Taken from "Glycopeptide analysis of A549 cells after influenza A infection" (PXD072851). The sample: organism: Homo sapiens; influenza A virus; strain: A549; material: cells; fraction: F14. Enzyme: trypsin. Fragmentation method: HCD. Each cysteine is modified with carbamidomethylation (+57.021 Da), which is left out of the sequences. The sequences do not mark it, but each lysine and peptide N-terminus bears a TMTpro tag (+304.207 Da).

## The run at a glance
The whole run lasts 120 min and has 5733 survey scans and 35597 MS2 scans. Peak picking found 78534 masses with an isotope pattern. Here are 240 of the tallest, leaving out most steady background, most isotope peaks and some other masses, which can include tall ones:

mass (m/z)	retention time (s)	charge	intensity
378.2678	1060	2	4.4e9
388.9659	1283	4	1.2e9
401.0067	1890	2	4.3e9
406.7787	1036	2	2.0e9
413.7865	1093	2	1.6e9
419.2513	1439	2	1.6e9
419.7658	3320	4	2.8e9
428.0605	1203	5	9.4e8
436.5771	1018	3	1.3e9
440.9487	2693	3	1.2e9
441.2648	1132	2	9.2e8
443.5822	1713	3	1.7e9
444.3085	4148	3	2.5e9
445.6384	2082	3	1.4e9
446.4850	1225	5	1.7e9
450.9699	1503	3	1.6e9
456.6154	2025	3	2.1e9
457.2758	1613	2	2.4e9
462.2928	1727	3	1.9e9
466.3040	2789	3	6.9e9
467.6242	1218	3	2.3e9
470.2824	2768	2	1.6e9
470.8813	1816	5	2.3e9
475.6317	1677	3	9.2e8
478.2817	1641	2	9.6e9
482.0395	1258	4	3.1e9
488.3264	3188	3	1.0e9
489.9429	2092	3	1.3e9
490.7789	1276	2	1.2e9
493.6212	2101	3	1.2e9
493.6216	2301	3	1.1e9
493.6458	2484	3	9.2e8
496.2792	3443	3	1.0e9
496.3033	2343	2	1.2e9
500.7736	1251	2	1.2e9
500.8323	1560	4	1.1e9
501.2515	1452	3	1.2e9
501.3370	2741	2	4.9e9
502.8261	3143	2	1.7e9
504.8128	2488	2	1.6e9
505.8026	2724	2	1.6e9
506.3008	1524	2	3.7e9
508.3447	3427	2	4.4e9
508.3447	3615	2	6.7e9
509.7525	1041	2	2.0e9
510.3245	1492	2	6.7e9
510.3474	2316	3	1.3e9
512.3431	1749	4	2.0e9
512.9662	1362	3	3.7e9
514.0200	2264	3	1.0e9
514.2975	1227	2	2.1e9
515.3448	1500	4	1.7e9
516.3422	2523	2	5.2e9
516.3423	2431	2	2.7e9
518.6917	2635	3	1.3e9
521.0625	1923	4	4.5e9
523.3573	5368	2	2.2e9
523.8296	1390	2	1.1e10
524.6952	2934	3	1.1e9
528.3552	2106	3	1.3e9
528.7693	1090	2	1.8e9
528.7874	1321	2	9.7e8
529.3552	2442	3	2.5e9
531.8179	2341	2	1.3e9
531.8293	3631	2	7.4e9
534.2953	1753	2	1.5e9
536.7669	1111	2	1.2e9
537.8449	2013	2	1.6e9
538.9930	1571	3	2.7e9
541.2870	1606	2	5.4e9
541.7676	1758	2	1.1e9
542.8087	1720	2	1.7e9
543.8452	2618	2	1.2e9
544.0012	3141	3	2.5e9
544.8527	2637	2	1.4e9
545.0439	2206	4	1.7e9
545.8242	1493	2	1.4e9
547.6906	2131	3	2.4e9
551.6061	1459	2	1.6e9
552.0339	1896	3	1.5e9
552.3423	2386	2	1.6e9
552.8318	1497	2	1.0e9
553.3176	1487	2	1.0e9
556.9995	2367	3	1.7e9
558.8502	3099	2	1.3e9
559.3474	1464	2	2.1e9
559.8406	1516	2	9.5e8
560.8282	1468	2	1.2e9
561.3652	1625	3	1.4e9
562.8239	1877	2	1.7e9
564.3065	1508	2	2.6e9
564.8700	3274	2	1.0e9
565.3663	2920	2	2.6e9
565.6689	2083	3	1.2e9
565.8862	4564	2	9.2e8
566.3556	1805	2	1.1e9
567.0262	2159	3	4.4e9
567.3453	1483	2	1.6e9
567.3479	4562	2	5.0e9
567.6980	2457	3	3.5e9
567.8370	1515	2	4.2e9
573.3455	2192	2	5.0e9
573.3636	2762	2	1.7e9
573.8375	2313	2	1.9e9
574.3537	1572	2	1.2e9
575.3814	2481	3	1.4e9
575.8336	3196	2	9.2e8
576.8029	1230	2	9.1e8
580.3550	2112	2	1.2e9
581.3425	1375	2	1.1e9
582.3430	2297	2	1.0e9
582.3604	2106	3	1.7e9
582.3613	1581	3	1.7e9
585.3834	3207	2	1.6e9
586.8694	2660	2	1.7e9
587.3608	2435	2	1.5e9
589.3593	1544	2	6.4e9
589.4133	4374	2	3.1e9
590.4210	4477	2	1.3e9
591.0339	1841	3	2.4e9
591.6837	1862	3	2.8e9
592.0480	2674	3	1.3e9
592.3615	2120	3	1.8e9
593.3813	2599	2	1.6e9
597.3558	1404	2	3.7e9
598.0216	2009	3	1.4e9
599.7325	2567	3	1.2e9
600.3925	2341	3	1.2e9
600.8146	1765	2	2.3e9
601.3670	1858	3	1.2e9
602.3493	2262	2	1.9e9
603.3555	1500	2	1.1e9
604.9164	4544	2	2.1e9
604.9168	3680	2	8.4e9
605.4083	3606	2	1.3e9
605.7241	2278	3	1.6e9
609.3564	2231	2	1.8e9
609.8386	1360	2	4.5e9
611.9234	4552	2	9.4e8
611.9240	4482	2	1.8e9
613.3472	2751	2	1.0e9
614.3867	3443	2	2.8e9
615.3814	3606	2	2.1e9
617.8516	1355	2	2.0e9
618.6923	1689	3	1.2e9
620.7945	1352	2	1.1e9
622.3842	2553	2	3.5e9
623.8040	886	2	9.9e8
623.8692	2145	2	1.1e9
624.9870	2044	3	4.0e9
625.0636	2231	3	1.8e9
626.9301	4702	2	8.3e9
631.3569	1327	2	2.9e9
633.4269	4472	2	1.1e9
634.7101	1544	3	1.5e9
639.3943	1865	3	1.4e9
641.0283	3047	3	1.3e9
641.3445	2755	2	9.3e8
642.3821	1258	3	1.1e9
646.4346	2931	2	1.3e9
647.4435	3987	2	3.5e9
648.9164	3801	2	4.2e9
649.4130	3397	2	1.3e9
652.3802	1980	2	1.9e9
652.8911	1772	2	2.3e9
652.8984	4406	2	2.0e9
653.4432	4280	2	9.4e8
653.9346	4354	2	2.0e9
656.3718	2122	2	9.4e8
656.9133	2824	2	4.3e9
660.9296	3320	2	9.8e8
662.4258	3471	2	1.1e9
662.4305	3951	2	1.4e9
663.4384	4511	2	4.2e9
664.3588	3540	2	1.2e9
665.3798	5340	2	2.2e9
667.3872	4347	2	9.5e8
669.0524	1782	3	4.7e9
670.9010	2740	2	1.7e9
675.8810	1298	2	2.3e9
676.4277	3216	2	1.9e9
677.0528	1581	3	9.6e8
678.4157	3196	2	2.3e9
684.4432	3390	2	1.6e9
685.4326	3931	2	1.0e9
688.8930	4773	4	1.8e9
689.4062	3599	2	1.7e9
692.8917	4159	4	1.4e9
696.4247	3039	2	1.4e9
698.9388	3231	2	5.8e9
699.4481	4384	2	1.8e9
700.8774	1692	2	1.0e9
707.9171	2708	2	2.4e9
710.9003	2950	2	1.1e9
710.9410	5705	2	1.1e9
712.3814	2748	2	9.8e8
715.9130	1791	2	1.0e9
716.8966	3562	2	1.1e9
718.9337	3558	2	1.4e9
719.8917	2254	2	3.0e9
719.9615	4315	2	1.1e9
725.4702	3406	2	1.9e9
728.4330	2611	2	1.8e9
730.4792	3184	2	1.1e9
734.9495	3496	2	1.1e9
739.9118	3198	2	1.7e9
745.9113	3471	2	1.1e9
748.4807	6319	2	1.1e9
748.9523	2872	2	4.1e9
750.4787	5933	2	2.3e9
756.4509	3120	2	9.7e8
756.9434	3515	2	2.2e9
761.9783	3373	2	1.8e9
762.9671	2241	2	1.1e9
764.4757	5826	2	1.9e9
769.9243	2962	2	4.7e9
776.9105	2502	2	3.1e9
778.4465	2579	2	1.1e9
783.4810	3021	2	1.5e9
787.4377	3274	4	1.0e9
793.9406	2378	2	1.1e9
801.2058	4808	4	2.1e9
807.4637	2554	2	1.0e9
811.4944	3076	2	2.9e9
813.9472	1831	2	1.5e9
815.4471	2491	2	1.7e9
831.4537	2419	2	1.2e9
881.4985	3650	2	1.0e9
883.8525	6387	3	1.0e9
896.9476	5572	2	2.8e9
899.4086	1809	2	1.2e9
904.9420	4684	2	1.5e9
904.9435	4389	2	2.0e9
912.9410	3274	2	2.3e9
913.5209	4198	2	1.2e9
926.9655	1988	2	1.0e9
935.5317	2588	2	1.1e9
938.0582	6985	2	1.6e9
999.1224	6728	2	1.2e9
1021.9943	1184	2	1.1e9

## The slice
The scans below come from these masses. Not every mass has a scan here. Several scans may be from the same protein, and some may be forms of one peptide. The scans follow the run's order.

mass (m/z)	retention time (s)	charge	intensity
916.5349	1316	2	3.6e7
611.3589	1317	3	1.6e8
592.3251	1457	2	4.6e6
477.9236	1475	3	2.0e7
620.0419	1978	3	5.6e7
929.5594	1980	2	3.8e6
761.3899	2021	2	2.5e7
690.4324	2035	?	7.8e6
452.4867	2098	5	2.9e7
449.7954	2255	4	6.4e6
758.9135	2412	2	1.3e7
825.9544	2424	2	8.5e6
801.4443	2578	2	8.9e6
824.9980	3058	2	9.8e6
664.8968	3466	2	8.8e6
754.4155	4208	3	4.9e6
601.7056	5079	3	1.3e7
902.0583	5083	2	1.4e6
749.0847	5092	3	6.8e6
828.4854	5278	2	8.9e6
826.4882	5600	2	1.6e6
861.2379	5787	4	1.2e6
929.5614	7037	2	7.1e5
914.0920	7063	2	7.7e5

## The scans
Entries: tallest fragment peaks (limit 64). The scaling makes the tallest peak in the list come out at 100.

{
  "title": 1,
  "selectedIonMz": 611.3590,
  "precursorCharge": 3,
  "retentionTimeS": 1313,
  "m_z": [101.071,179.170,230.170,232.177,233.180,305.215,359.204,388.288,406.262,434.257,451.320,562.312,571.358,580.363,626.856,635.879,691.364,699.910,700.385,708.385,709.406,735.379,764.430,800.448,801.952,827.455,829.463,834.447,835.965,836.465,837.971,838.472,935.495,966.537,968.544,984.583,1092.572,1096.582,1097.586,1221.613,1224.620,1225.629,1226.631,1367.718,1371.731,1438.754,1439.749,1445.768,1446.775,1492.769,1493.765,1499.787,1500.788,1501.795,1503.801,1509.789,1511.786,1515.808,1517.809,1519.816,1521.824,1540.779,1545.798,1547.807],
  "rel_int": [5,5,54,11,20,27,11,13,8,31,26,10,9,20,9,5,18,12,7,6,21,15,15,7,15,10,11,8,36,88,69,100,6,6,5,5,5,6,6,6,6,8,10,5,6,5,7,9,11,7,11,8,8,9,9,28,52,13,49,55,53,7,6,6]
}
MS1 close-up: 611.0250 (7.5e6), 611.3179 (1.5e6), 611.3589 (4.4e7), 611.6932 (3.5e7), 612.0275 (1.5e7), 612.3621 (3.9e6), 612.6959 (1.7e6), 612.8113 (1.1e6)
Match: EQEKEEK, fairly confident, 90%
Annotated peaks:
| m/z | ion |
|---|---|
| 451.32 | y(1) |
| 580.36 | y(2) |
| 709.41 | y(3) |
| 571.36 | y(4)^2 |
| 635.88 | y(5)^2 |
| 699.91 | y(6)^2 |
| 434.26 | b(1) |
| 562.31 | b(2) |
| 691.36 | b(3) |
| 626.86 | b(5)^2 |
| 406.26 | a(1) |
| 101.07 | Q immonium |
| 305.22 | whole tag |

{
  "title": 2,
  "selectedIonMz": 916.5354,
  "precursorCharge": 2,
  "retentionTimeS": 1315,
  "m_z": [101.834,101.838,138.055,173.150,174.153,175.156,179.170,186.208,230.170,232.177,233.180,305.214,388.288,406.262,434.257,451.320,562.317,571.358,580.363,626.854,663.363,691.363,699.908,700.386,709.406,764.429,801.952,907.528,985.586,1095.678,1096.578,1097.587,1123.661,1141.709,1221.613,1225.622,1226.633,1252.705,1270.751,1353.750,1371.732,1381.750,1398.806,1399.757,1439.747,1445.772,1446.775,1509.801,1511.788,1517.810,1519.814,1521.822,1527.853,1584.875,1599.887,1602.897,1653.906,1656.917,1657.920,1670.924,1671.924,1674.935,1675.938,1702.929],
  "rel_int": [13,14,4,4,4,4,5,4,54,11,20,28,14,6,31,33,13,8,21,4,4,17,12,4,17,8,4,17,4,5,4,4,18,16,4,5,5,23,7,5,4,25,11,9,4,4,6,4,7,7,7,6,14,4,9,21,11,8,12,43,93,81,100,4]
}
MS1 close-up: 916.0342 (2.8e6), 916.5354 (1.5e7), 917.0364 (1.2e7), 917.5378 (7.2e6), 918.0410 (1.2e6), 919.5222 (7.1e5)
The same neutral mass as scan 1, in a different charge state and at about the same time. The peaks in common include scan 1's b(2), b(3), b(5)^2, y(1), y(2), y(3), y(4)^2 and y(6)^2.
Match: EQEKEEK, confident, 99%
Annotated peaks:
| m/z | ion |
|---|---|
| 451.32 | y(1) |
| 580.36 | y(2) |
| 709.41 | y(3) |
| 1141.71 | y(4) |
| 571.36 | y(4)^2 |
| 1270.75 | y(5) |
| 1398.81 | y(6) |
| 699.91 | y(6)^2 |
| 434.26 | b(1) |
| 562.32 | b(2) |
| 691.36 | b(3) |
| 1123.66 | b(4) |
| 1252.71 | b(5) |
| 626.85 | b(5)^2 |
| 1381.75 | b(6) |
| 406.26 | a(1) |
| 663.36 | a(3) |
| 1353.75 | a(6) |
| 907.53 | precursor-18^2 |
| 305.21 | whole tag |

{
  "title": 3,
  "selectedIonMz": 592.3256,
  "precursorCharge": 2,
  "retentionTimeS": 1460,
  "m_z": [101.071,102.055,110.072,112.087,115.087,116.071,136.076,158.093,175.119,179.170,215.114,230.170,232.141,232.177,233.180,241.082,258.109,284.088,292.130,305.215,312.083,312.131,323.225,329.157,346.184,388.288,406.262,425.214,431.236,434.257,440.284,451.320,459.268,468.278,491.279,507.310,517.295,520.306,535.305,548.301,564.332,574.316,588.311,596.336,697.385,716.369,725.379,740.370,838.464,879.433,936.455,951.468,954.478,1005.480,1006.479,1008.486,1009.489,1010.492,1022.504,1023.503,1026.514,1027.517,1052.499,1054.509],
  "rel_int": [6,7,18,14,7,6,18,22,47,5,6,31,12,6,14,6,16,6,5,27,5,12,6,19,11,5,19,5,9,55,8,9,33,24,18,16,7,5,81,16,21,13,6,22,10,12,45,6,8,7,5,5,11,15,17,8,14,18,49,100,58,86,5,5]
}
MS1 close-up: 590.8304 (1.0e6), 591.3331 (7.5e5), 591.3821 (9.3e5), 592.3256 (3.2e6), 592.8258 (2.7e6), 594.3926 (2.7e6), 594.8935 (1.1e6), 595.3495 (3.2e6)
Match: YQEINGR, confident, 99%
Annotated peaks:
| m/z | ion |
|---|---|
| 175.12 | y(1) |
| 232.14 | y(2) |
| 346.18 | y(3) |
| 459.27 | y(4) |
| 588.31 | y(5) |
| 716.37 | y(6) |
| 468.28 | b(1) |
| 596.34 | b(2) |
| 725.38 | b(3) |
| 838.46 | b(4) |
| 158.09 | y(1)-17 |
| 215.11 | y(2)-17 |
| 329.16 | y(3)-17 |
| 440.28 | a(1) |
| 697.39 | a(3) |
| 101.07 | Q immonium |
| 102.06 | E immonium |
| 112.09 | R-17 immonium |
| 136.08 | Y immonium |
| 305.22 | whole tag |

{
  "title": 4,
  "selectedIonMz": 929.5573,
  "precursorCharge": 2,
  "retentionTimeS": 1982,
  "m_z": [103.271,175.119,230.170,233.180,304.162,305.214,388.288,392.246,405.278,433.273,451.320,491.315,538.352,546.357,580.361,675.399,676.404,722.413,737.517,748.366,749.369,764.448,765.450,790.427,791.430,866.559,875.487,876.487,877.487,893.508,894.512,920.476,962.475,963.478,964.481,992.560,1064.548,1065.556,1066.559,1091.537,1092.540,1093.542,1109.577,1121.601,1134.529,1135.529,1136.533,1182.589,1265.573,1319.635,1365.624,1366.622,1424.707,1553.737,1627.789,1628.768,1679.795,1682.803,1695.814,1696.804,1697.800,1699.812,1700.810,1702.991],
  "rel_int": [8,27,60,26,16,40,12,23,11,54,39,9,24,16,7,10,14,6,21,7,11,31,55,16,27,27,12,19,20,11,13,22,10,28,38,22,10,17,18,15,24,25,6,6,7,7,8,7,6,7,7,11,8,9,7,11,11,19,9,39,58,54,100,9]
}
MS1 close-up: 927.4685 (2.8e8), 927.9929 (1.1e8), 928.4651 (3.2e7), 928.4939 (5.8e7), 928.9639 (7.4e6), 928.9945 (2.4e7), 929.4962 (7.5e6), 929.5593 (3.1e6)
Match: KEPSVEEK, fairly confident, 90%
Annotated peaks:
| m/z | ion |
|---|---|
| 451.32 | y(1) |
| 580.36 | y(2) |
| 992.56 | y(6) |
| 1121.60 | y(7) |
| 737.52 | b(1) |
| 866.56 | b(2) |
| 305.21 | whole tag |

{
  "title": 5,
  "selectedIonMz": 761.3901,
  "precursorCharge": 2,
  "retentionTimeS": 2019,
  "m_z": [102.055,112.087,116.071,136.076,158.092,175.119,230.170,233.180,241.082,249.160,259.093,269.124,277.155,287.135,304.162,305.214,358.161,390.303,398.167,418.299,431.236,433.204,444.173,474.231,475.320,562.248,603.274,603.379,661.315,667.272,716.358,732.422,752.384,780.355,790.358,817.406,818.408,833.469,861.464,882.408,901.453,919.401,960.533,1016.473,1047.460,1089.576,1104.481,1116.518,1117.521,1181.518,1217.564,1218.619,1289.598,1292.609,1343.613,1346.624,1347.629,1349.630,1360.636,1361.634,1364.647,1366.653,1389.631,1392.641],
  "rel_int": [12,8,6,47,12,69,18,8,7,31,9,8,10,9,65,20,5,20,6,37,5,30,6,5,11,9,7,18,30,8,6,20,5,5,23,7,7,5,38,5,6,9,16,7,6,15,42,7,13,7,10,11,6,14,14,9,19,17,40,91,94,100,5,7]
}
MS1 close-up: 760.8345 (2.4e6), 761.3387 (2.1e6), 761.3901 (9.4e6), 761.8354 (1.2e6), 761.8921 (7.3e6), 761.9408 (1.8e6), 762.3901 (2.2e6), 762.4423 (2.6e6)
Match: LGQEEVEEER, confident, 99%
Annotated peaks:
| m/z | ion |
|---|---|
| 175.12 | y(1) |
| 304.16 | y(2) |
| 433.20 | y(3) |
| 562.25 | y(4) |
| 661.32 | y(5) |
| 790.36 | y(6) |
| 919.40 | y(7) |
| 1047.46 | y(8) |
| 1104.48 | y(9) |
| 418.30 | b(1) |
| 475.32 | b(2) |
| 603.38 | b(3) |
| 732.42 | b(4) |
| 861.46 | b(5) |
| 960.53 | b(6) |
| 1089.58 | b(7) |
| 1218.62 | b(8) |
| 158.09 | y(1)-17 |
| 287.14 | y(2)-17 |
| 390.30 | a(1) |
| 833.47 | a(5) |
| 752.38 | precursor-18^2 |
| 241.08 | int(EE-18) |
| 259.09 | int(EE) |
| 358.16 | int(EEV) |
| 444.17 | int(GQEE) |
| 102.06 | E immonium |
| 112.09 | R-17 immonium |
| 305.21 | whole tag |

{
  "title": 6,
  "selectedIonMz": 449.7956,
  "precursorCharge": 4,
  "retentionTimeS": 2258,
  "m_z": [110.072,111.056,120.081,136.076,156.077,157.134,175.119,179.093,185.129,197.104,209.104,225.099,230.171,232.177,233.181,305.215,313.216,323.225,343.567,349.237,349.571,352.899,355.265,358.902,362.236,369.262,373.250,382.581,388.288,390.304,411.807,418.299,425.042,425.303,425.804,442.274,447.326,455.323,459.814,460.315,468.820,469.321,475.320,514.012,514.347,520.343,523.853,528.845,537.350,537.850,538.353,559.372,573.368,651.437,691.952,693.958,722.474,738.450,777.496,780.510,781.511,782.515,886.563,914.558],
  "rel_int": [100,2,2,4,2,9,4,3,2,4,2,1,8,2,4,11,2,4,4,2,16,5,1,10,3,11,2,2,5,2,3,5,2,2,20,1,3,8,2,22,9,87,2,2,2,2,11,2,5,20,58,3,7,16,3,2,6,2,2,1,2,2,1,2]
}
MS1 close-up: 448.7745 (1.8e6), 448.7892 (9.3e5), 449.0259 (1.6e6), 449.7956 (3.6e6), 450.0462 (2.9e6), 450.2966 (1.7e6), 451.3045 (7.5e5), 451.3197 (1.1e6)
Match: KLSHAISK, confident, 99%
Annotated peaks:
| m/z | ion |
|---|---|
| 538.35 | y(2) |
| 651.44 | y(3) |
| 722.47 | y(4) |
| 369.26 | b(1)^2 |
| 425.80 | b(2)^2 |
| 469.32 | b(3)^2 |
| 537.85 | b(4)^2 |
| 358.90 | b(4)^3 |
| 573.37 | b(5)^2 |
| 382.58 | b(5)^3 |
| 520.34 | y(2)-18 |
| 460.32 | b(3)-18^2 |
| 528.85 | b(4)-18^2 |
| 157.13 | int(AI-28) |
| 185.13 | int(AI) |
| 197.10 | int(SH-28) |
| 209.10 | int(HA) |
| 225.10 | int(SH) |
| 110.07 | H immonium |
| 305.22 | whole tag |

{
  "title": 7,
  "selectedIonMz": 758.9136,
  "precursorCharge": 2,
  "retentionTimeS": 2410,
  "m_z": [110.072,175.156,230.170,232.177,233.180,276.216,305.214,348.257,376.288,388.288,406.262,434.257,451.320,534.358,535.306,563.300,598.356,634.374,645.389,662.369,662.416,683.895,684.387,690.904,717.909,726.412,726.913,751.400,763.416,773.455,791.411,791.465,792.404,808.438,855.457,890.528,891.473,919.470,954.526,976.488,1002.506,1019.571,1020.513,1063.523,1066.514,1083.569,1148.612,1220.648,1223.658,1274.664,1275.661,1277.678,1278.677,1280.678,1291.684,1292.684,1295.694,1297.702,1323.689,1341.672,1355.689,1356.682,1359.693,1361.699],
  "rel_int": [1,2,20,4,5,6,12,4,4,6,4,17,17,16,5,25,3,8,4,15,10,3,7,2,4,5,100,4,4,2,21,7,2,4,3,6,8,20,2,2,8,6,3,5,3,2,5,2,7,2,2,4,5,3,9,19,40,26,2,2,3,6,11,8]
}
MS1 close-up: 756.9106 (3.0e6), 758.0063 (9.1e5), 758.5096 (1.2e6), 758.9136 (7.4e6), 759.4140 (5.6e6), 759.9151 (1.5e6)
Match: EEVEQM(ox)K, confident, 99%
Annotated peaks:
| m/z | ion |
|---|---|
| 451.32 | y(1) |
| 598.36 | y(2) |
| 726.41 | y(3) |
| 855.46 | y(4) |
| 954.53 | y(5) |
| 1083.57 | y(6) |
| 434.26 | b(1) |
| 563.30 | b(2) |
| 662.37 | b(3) |
| 791.41 | b(4) |
| 919.47 | b(5) |
| 1066.51 | b(6) |
| 534.36 | y(2)-64 |
| 662.42 | y(3)-64 |
| 890.53 | y(5)-64 |
| 1019.57 | y(6)-64 |
| 1002.51 | b(6)-64 |
| 406.26 | a(1) |
| 535.31 | a(2) |
| 634.37 | a(3) |
| 763.42 | a(4) |
| 891.47 | a(5) |
| 726.91 | precursor-64^2 |
| 305.21 | whole tag |

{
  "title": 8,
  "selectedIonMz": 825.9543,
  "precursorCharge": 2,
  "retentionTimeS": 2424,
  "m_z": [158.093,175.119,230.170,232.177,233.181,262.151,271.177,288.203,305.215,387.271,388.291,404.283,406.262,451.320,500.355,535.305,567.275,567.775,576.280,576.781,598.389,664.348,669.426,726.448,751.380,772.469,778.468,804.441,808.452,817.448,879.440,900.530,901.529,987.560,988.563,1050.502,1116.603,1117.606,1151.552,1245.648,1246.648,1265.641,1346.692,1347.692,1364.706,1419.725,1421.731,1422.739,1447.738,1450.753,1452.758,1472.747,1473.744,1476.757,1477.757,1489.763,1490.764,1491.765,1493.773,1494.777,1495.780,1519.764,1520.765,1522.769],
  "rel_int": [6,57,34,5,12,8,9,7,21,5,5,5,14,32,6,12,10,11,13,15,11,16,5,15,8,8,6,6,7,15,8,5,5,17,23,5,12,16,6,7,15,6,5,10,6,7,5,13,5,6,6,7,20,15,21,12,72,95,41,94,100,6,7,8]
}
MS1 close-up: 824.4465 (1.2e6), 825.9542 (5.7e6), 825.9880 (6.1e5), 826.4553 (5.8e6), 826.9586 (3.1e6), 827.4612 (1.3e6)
Match: TEESQGNTLVIR, confident, 99%
Annotated peaks:
| m/z | ion |
|---|---|
| 175.12 | y(1) |
| 288.20 | y(2) |
| 387.27 | y(3) |
| 500.36 | y(4) |
| 772.47 | y(7) |
| 900.53 | y(8) |
| 987.56 | y(9) |
| 1116.60 | y(10) |
| 1245.65 | y(11) |
| 406.26 | b(1) |
| 535.31 | b(2) |
| 664.35 | b(3) |
| 751.38 | b(4) |
| 879.44 | b(5) |
| 1050.50 | b(7) |
| 1151.55 | b(8) |
| 158.09 | y(1)-17 |
| 271.18 | y(2)-17 |
| 817.45 | precursor-17^2 |
| 305.22 | whole tag |
| 901.53 | y(8) 13C |
| 1117.61 | y(10) 13C |

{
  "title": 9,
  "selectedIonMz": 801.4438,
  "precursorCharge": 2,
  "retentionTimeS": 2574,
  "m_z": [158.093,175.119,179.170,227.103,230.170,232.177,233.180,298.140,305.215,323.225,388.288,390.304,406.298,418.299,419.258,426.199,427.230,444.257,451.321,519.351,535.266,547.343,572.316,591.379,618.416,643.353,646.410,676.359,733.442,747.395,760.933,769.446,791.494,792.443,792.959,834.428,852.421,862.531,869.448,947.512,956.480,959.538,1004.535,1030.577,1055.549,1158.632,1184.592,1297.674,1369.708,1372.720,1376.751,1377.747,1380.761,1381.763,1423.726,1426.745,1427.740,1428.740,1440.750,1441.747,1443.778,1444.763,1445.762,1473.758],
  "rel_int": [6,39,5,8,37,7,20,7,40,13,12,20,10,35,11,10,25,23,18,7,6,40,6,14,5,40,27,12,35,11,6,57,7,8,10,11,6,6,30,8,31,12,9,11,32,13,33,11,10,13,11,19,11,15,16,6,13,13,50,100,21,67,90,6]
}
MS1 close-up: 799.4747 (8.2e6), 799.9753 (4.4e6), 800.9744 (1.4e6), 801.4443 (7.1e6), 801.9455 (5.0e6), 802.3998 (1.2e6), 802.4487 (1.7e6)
Match: LEVSPEAQPTAR, confident, 99%
Annotated peaks:
| m/z | ion |
|---|---|
| 175.12 | y(1) |
| 444.26 | y(4) |
| 572.32 | y(5) |
| 643.35 | y(6) |
| 869.45 | y(8) |
| 956.48 | y(9) |
| 1055.55 | y(10) |
| 1184.59 | y(11) |
| 418.30 | b(1) |
| 547.34 | b(2) |
| 646.41 | b(3) |
| 733.44 | b(4) |
| 959.54 | b(6) |
| 1030.58 | b(7) |
| 1158.63 | b(8) |
| 158.09 | y(1)-17 |
| 427.23 | y(4)-17 |
| 852.42 | y(8)-17 |
| 390.30 | a(1) |
| 519.35 | a(2) |
| 618.42 | a(3) |
| 792.44 | precursor-18^2 |
| 298.14 | int(PEA) |
| 426.20 | int(PEAQ) |
| 305.22 | whole tag |

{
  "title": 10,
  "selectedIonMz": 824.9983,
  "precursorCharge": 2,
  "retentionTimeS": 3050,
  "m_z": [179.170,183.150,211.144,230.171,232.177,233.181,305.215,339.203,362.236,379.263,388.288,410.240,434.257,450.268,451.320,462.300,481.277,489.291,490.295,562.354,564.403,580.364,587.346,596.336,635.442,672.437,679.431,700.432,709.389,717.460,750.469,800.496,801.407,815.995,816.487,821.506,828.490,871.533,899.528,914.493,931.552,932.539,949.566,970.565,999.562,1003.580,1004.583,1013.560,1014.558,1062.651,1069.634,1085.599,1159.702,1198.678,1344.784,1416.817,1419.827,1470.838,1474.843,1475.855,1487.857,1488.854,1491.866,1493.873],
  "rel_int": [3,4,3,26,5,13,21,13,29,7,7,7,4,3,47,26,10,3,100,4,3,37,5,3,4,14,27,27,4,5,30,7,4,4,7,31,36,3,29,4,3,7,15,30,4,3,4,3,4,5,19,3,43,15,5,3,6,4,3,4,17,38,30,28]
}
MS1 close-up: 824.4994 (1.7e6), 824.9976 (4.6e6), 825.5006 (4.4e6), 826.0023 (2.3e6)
Match: GQPLQAAVEK, confident, 99%
Annotated peaks:
| m/z | ion |
|---|---|
| 451.32 | y(1) |
| 580.36 | y(2) |
| 679.43 | y(3) |
| 750.47 | y(4) |
| 821.51 | y(5) |
| 949.57 | y(6) |
| 1062.65 | y(7) |
| 1159.70 | y(8) |
| 362.24 | b(1) |
| 490.30 | b(2) |
| 587.35 | b(3) |
| 700.43 | b(4) |
| 828.49 | b(5) |
| 899.53 | b(6) |
| 970.57 | b(7) |
| 1069.63 | b(8) |
| 1198.68 | b(9) |
| 562.35 | y(2)-18 |
| 931.55 | y(6)-18 |
| 932.54 | y(6)-17 |
| 462.30 | a(2) |
| 672.44 | a(4) |
| 800.50 | a(5) |
| 871.53 | a(6) |
| 816.00 | precursor-18^2 |
| 816.49 | precursor-17^2 |
| 183.15 | int(PL-28) |
| 211.14 | int(PL) |
| 339.20 | int(QPL) |
| 410.24 | int(PLQA) |
| 481.28 | int(PLQAA) |
| 305.22 | whole tag |

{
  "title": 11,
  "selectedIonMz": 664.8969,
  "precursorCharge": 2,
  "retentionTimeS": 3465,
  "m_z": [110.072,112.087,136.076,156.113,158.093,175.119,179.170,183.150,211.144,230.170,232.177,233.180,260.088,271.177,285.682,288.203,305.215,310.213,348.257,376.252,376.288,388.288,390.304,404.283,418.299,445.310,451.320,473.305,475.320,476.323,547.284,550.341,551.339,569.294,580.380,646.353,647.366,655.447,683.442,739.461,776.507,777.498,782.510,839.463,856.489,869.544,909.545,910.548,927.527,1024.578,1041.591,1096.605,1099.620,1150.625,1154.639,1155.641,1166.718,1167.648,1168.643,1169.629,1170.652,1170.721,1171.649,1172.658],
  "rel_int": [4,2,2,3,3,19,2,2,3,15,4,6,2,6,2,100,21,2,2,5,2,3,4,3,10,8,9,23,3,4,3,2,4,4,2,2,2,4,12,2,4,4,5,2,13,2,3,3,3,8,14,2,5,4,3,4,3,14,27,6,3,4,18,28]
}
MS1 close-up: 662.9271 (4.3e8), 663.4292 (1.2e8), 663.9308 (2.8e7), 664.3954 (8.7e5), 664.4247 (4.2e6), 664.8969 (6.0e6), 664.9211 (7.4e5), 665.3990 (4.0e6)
Match: PAPLVSGDLR, confident, 99%
Annotated peaks:
| m/z | ion |
|---|---|
| 175.12 | y(1) |
| 288.20 | y(2) |
| 547.28 | y(5) |
| 646.35 | y(6) |
| 856.49 | y(8) |
| 927.53 | y(9) |
| 473.31 | b(2) |
| 683.44 | b(4) |
| 782.51 | b(5) |
| 869.54 | b(6) |
| 1041.59 | b(8) |
| 158.09 | y(1)-17 |
| 271.18 | y(2)-17 |
| 839.46 | y(8)-17 |
| 445.31 | a(2) |
| 655.45 | a(4) |
| 183.15 | int(PL-28) |
| 211.14 | int(PL) |
| 260.09 | int(SGD) |
| 310.21 | int(PLV) |
| 569.29 | int(PLVSGD) |
| 112.09 | R-17 immonium |
| 305.22 | whole tag |

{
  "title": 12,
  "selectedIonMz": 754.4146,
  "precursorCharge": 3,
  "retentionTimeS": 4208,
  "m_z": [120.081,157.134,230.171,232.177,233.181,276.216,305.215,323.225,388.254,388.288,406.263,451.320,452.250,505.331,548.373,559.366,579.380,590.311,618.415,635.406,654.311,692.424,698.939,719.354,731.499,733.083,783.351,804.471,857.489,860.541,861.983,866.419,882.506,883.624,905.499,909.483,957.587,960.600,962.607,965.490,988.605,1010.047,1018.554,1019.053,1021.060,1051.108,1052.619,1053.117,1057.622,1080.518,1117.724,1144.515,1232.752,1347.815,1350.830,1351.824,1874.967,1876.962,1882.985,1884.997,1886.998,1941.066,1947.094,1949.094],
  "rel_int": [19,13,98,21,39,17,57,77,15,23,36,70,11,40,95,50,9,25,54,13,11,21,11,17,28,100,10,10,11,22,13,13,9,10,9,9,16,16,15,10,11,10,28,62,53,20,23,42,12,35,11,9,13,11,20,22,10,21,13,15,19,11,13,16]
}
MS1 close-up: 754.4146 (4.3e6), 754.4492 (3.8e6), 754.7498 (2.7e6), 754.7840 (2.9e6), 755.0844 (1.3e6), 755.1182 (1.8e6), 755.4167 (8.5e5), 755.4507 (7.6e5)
Match: M(ox)SDEFVDSFKK, fairly confident, 90%
Annotated peaks:
| m/z | ion |
|---|---|
| 451.32 | y(1) |
| 883.62 | y(2) |
| 1117.72 | y(4) |
| 559.37 | y(4)^2 |
| 1232.75 | y(5) |
| 804.47 | y(8)^2 |
| 861.98 | y(9)^2 |
| 905.50 | y(10)^2 |
| 452.25 | b(1) |
| 654.31 | b(3) |
| 783.35 | b(4) |
| 1144.52 | b(7) |
| 590.31 | b(3)-64 |
| 719.35 | b(4)-64 |
| 866.42 | b(5)-64 |
| 965.49 | b(6)-64 |
| 1080.52 | b(7)-64 |
| 733.08 | precursor-64^3 |
| 120.08 | F immonium |
| 305.22 | whole tag |

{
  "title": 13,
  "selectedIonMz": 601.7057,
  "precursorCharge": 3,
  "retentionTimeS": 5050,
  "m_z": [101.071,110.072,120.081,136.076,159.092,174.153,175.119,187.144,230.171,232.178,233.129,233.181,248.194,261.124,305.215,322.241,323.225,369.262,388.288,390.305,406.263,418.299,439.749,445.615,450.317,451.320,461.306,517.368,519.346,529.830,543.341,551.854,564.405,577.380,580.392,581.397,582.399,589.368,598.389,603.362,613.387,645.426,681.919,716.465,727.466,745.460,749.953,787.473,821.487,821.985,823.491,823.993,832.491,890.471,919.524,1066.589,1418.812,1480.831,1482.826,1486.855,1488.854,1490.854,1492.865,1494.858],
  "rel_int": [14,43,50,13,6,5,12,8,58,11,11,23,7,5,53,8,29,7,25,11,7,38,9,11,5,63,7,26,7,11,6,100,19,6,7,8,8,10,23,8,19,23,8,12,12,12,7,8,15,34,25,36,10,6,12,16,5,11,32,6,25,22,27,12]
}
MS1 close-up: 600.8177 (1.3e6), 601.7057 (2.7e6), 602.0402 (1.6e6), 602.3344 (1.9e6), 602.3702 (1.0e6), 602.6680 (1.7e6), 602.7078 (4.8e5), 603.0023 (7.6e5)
Match: KFSSFFK, confident, 99%
Annotated peaks:
| m/z | ion |
|---|---|
| 451.32 | y(1) |
| 598.39 | y(2) |
| 745.46 | y(3) |
| 832.49 | y(4) |
| 919.52 | y(5) |
| 1066.59 | y(6) |
| 369.26 | b(1)^2 |
| 529.83 | b(4)^2 |
| 603.36 | b(5)^2 |
| 120.08 | F immonium |
| 305.22 | whole tag |

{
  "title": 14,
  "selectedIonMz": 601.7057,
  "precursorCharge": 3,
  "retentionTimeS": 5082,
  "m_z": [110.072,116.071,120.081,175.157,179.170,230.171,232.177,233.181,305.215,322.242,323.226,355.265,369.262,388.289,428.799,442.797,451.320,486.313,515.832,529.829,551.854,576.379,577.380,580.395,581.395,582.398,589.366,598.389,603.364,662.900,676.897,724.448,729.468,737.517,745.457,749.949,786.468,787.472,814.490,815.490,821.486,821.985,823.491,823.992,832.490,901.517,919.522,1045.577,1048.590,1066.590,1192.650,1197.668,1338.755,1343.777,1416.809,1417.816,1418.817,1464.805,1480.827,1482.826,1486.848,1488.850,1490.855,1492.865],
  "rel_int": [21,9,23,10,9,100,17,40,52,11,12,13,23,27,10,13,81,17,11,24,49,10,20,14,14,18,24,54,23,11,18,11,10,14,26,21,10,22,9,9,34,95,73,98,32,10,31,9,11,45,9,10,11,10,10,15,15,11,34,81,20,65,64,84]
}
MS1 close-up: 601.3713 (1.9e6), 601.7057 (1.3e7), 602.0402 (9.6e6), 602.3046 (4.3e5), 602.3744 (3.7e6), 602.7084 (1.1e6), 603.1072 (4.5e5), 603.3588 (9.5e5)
Same precursor as scan 13. Shared peaks include scan 13's b(4)^2, b(5)^2, y(1), y(2), y(3), y(4), y(5) and y(6).
Match: KFSSFFK, confident, 99%
Annotated peaks:
| m/z | ion |
|---|---|
| 451.32 | y(1) |
| 598.39 | y(2) |
| 745.46 | y(3) |
| 832.49 | y(4) |
| 919.52 | y(5) |
| 1066.59 | y(6) |
| 737.52 | b(1) |
| 369.26 | b(1)^2 |
| 442.80 | b(2)^2 |
| 486.31 | b(3)^2 |
| 529.83 | b(4)^2 |
| 603.36 | b(5)^2 |
| 676.90 | b(6)^2 |
| 901.52 | y(5)-18 |
| 120.08 | F immonium |
| 305.22 | whole tag |

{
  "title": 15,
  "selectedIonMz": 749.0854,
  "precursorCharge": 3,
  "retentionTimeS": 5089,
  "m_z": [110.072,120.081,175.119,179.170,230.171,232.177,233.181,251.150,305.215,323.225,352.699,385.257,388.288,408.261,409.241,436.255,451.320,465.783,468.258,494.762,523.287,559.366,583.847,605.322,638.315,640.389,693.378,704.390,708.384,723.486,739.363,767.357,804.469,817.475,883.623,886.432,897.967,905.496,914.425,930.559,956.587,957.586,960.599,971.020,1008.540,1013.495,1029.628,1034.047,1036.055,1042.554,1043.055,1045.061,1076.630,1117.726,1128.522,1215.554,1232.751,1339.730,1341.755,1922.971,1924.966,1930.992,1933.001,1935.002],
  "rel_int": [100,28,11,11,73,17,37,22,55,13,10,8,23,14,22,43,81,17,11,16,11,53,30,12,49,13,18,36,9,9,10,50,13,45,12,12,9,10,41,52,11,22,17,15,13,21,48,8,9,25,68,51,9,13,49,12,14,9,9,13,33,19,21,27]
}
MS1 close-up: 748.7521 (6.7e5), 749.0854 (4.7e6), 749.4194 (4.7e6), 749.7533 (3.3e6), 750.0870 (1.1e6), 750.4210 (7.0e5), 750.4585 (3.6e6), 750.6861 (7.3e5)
Against scan 12, the neutral mass is about 15.99 Da lighter. The peaks in common include scan 12's y(1), y(2), y(4), y(4)^2, y(5), y(8)^2 and y(10)^2. Moved by the same mass: that scan's b(1) to 436.26, b(3) to 638.32, b(4) to 767.36, b(7) to 1128.52.
Match: MSDEFVDSFKK, confident, 99%
Annotated peaks:
| m/z | ion |
|---|---|
| 451.32 | y(1) |
| 883.62 | y(2) |
| 1117.73 | y(4) |
| 559.37 | y(4)^2 |
| 1232.75 | y(5) |
| 804.47 | y(8)^2 |
| 905.50 | y(10)^2 |
| 436.26 | b(1) |
| 523.29 | b(2) |
| 638.32 | b(3) |
| 767.36 | b(4) |
| 914.43 | b(5) |
| 1013.50 | b(6) |
| 1128.52 | b(7) |
| 1215.55 | b(8) |
| 897.97 | b(10)^2 |
| 408.26 | a(1) |
| 739.36 | a(4) |
| 886.43 | a(5) |
| 120.08 | F immonium |
| 305.22 | whole tag |

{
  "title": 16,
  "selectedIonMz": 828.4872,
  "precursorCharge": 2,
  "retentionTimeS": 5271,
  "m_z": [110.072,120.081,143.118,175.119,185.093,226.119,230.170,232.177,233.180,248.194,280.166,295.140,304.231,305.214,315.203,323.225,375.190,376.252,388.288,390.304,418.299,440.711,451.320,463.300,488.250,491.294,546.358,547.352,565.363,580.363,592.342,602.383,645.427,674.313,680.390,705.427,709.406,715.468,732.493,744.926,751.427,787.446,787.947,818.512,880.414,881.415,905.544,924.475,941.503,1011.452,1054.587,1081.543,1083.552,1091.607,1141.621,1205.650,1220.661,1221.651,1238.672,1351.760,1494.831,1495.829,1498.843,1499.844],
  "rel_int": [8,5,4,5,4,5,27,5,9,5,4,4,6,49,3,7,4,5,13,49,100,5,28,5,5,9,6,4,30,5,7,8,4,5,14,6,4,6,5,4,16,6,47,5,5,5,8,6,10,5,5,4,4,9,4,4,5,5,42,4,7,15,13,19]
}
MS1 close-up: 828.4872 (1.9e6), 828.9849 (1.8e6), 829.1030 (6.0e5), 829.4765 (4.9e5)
Match: LPSLW(kyn)ADNK, fairly confident, 90%
Annotated peaks:
| m/z | ion |
|---|---|
| 451.32 | y(1) |
| 565.36 | y(2) |
| 680.39 | y(3) |
| 751.43 | y(4) |
| 941.50 | y(5) |
| 1054.59 | y(6) |
| 1141.62 | y(7) |
| 1238.67 | y(8) |
| 418.30 | b(1) |
| 602.38 | b(3) |
| 715.47 | b(4) |
| 905.54 | b(5) |
| 1091.61 | b(7) |
| 1205.65 | b(8) |
| 547.35 | y(2)-18 |
| 924.48 | y(5)-17 |
| 1220.66 | y(8)-18 |
| 1221.65 | y(8)-17 |
| 390.30 | a(1) |
| 185.09 | int(PS) |
| 488.25 | int(PSLW(kyn)) |
| 674.31 | int(PSLW(kyn)AD) |
| 305.21 | whole tag |

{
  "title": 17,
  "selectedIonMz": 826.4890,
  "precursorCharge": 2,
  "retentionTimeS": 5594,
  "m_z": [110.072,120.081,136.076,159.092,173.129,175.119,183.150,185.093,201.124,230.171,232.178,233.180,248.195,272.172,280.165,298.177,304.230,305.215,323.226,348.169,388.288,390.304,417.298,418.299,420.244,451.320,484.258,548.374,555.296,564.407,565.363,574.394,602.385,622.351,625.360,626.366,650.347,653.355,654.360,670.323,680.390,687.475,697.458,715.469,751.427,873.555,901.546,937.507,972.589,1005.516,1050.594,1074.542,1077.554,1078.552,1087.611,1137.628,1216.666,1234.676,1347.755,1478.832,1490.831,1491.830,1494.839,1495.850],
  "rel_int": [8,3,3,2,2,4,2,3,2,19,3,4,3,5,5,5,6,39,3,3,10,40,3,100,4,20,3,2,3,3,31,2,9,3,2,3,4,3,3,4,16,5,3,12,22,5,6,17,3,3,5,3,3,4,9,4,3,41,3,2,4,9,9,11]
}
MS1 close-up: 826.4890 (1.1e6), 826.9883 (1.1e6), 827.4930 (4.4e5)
Relative to scan 16, this peptide measures about 4.00 Da lighter. The peaks in common include that scan's b(1), b(3), b(4), y(1), y(2), y(3) and y(4). Moved by the same mass: scan 16's b(5) to 901.55, b(7) to 1087.61, y(5) to 937.51, y(6) to 1050.59, y(7) to 1137.63.
Match: LPSLWADNK, confident, 99%
Annotated peaks:
| m/z | ion |
|---|---|
| 451.32 | y(1) |
| 565.36 | y(2) |
| 680.39 | y(3) |
| 751.43 | y(4) |
| 937.51 | y(5) |
| 1050.59 | y(6) |
| 1137.63 | y(7) |
| 1234.68 | y(8) |
| 418.30 | b(1) |
| 602.39 | b(3) |
| 715.47 | b(4) |
| 901.55 | b(5) |
| 972.59 | b(6) |
| 1087.61 | b(7) |
| 1216.67 | y(8)-18 |
| 697.46 | b(4)-18 |
| 390.30 | a(1) |
| 574.39 | a(3) |
| 687.48 | a(4) |
| 873.56 | a(5) |
| 173.13 | int(SL-28) |
| 185.09 | int(PS) |
| 201.12 | int(SL) |
| 280.17 | int(PSL-18) |
| 298.18 | int(PSL) |
| 484.26 | int(PSLW) |
| 555.30 | int(PSLWA) |
| 670.32 | int(PSLWAD) |
| 159.09 | W immonium |
| 305.22 | whole tag |

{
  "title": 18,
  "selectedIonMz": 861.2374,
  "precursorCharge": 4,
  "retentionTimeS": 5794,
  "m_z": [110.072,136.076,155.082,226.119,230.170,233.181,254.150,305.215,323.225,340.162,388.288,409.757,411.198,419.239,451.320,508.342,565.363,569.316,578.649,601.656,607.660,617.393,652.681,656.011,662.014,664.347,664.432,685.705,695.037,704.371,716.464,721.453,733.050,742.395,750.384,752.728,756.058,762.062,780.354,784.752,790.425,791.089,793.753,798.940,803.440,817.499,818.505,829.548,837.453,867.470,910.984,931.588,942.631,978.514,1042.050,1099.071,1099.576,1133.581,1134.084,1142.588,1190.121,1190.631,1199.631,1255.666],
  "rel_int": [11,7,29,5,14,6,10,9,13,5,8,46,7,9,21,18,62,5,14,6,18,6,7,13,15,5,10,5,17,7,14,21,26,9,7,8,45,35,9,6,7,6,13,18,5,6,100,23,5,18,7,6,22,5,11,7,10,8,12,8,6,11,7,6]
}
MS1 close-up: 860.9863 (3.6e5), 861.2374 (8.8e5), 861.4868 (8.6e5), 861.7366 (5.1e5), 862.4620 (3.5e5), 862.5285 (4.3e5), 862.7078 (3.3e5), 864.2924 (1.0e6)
Match: no reliable match

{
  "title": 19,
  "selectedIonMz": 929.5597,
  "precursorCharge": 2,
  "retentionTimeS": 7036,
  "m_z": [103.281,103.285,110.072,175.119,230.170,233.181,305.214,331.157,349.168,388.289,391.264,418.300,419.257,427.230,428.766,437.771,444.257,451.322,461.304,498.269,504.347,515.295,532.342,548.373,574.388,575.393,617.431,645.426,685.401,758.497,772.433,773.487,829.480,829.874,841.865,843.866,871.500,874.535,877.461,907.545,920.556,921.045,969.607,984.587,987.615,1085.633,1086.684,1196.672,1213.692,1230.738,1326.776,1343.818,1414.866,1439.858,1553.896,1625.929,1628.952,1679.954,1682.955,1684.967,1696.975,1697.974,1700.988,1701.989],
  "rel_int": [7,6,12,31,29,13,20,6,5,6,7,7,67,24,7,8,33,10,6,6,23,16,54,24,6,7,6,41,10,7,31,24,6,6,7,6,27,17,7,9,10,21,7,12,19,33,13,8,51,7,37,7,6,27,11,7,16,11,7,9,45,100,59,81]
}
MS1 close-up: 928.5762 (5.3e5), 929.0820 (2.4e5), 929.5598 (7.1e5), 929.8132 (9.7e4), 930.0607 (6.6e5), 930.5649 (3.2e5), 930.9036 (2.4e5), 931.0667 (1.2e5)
Match: NLIQTLVSGIAPATR, confident, 99%
Annotated peaks:
| m/z | ion |
|---|---|
| 175.12 | y(1) |
| 444.26 | y(4) |
| 515.30 | y(5) |
| 685.40 | y(7) |
| 772.43 | y(8) |
| 871.50 | y(9) |
| 984.59 | y(10) |
| 1085.63 | y(11) |
| 1213.69 | y(12) |
| 1326.78 | y(13) |
| 1439.86 | y(14) |
| 419.26 | b(1) |
| 532.34 | b(2) |
| 645.43 | b(3) |
| 773.49 | b(4) |
| 874.54 | b(5) |
| 987.62 | b(6) |
| 1086.68 | b(7) |
| 1230.74 | b(9) |
| 1343.82 | b(10) |
| 1414.87 | b(11) |
| 427.23 | y(4)-17 |
| 498.27 | y(5)-17 |
| 1196.67 | y(12)-17 |
| 969.61 | b(6)-18 |
| 391.26 | a(1) |
| 504.35 | a(2) |
| 617.43 | a(3) |
| 920.56 | precursor-18^2 |
| 921.05 | precursor-17^2 |
| 305.21 | whole tag |

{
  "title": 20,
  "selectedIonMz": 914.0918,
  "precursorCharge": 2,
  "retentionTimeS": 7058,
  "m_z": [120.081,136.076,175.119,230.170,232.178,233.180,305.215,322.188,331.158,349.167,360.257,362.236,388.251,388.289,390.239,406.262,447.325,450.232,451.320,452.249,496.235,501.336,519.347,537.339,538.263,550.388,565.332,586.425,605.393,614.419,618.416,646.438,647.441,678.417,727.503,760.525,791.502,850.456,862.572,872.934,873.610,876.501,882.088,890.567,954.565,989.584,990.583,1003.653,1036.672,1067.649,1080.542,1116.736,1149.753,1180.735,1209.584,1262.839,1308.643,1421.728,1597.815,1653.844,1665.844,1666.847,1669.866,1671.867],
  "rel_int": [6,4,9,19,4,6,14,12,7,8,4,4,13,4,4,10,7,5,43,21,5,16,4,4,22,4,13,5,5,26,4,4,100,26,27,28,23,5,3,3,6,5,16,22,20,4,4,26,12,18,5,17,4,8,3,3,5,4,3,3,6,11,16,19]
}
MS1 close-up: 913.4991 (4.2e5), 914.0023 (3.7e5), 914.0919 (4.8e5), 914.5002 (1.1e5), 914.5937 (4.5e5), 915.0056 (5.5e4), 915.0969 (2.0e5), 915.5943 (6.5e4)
Match: M(ox)ILIYLLPVK, confident, 99%
Annotated peaks:
| m/z | ion |
|---|---|
| 451.32 | y(1) |
| 550.39 | y(2) |
| 647.44 | y(3) |
| 760.53 | y(4) |
| 873.61 | y(5) |
| 1036.67 | y(6) |
| 1149.75 | y(7) |
| 1262.84 | y(8) |
| 452.25 | b(1) |
| 565.33 | b(2) |
| 678.42 | b(3) |
| 791.50 | b(4) |
| 954.57 | b(5) |
| 1067.65 | b(6) |
| 1180.74 | b(7) |
| 501.34 | b(2)-64 |
| 614.42 | b(3)-64 |
| 727.50 | b(4)-64 |
| 890.57 | b(5)-64 |
| 1003.65 | b(6)-64 |
| 1116.74 | b(7)-64 |
| 537.34 | a(2) |
| 882.09 | precursor-64^2 |
| 390.24 | int(LIY) |
| 136.08 | Y immonium |
| 305.22 | whole tag |
Likely co-fragmented peptide: TIVEELLADSEFR [z=2] - y(1) 175.12, y(2) 322.19, b(2) 519.35, y(4) 538.26, b(3) 618.42, b(5) 876.50, b(6) 989.58

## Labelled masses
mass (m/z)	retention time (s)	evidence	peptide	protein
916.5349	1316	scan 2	EQEKEEK	HDGFL2
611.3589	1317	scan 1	EQEKEEK	HDGFL2
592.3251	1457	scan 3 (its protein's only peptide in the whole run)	YQEINGR	ATP11B (rests on one peptide)
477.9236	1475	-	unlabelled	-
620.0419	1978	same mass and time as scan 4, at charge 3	KEPSVEEK	HDGFL2
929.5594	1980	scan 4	KEPSVEEK	HDGFL2
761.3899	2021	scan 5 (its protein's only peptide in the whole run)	LGQEEVEEER	TYSND1 (rests on one peptide)
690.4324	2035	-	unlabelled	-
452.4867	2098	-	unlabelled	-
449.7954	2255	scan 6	KLSHAISK	DTNB
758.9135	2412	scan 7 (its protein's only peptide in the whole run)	EEVEQM(ox)K	HSPBP1 (rests on one peptide)
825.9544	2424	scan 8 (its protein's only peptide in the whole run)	TEESQGNTLVIR	SHANK2 (rests on one peptide)
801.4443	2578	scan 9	LEVSPEAQPTAR	RAB11FIP1
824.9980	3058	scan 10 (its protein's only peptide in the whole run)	GQPLQAAVEK	ERICH5 (rests on one peptide)
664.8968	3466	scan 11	PAPLVSGDLR	RAB11FIP1
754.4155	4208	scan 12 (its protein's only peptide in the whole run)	M(ox)SDEFVDSFKK	BAD (rests on one peptide)
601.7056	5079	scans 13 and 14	KFSSFFK	SMARCD2 (or a close relative)
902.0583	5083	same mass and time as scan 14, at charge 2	KFSSFFK	SMARCD2 (or a close relative)
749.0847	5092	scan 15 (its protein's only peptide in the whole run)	MSDEFVDSFKK	BAD (rests on one peptide)
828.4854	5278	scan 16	LPSLW(kyn)ADNK	CPD
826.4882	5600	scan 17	LPSLWADNK	CPD
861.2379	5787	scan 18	unlabelled	-
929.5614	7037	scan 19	NLIQTLVSGIAPATR	CHTF18
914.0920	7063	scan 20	M(ox)ILIYLLPVK	PCID2

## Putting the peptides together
- Scans 1, 2 and 4: 2 peptides of Hepatoma-derived growth factor-related protein 2 (HDGFL2, Q7Z4V5). These scans cover residues 344-350 and 467-474 of its 671 residues.
- Scans 9 and 11: 2 peptides of Rab11 family-interacting protein 1 (RAB11FIP1, Q6WKZ4). These scans cover residues 400-409 and 542-553 of its 1283 residues.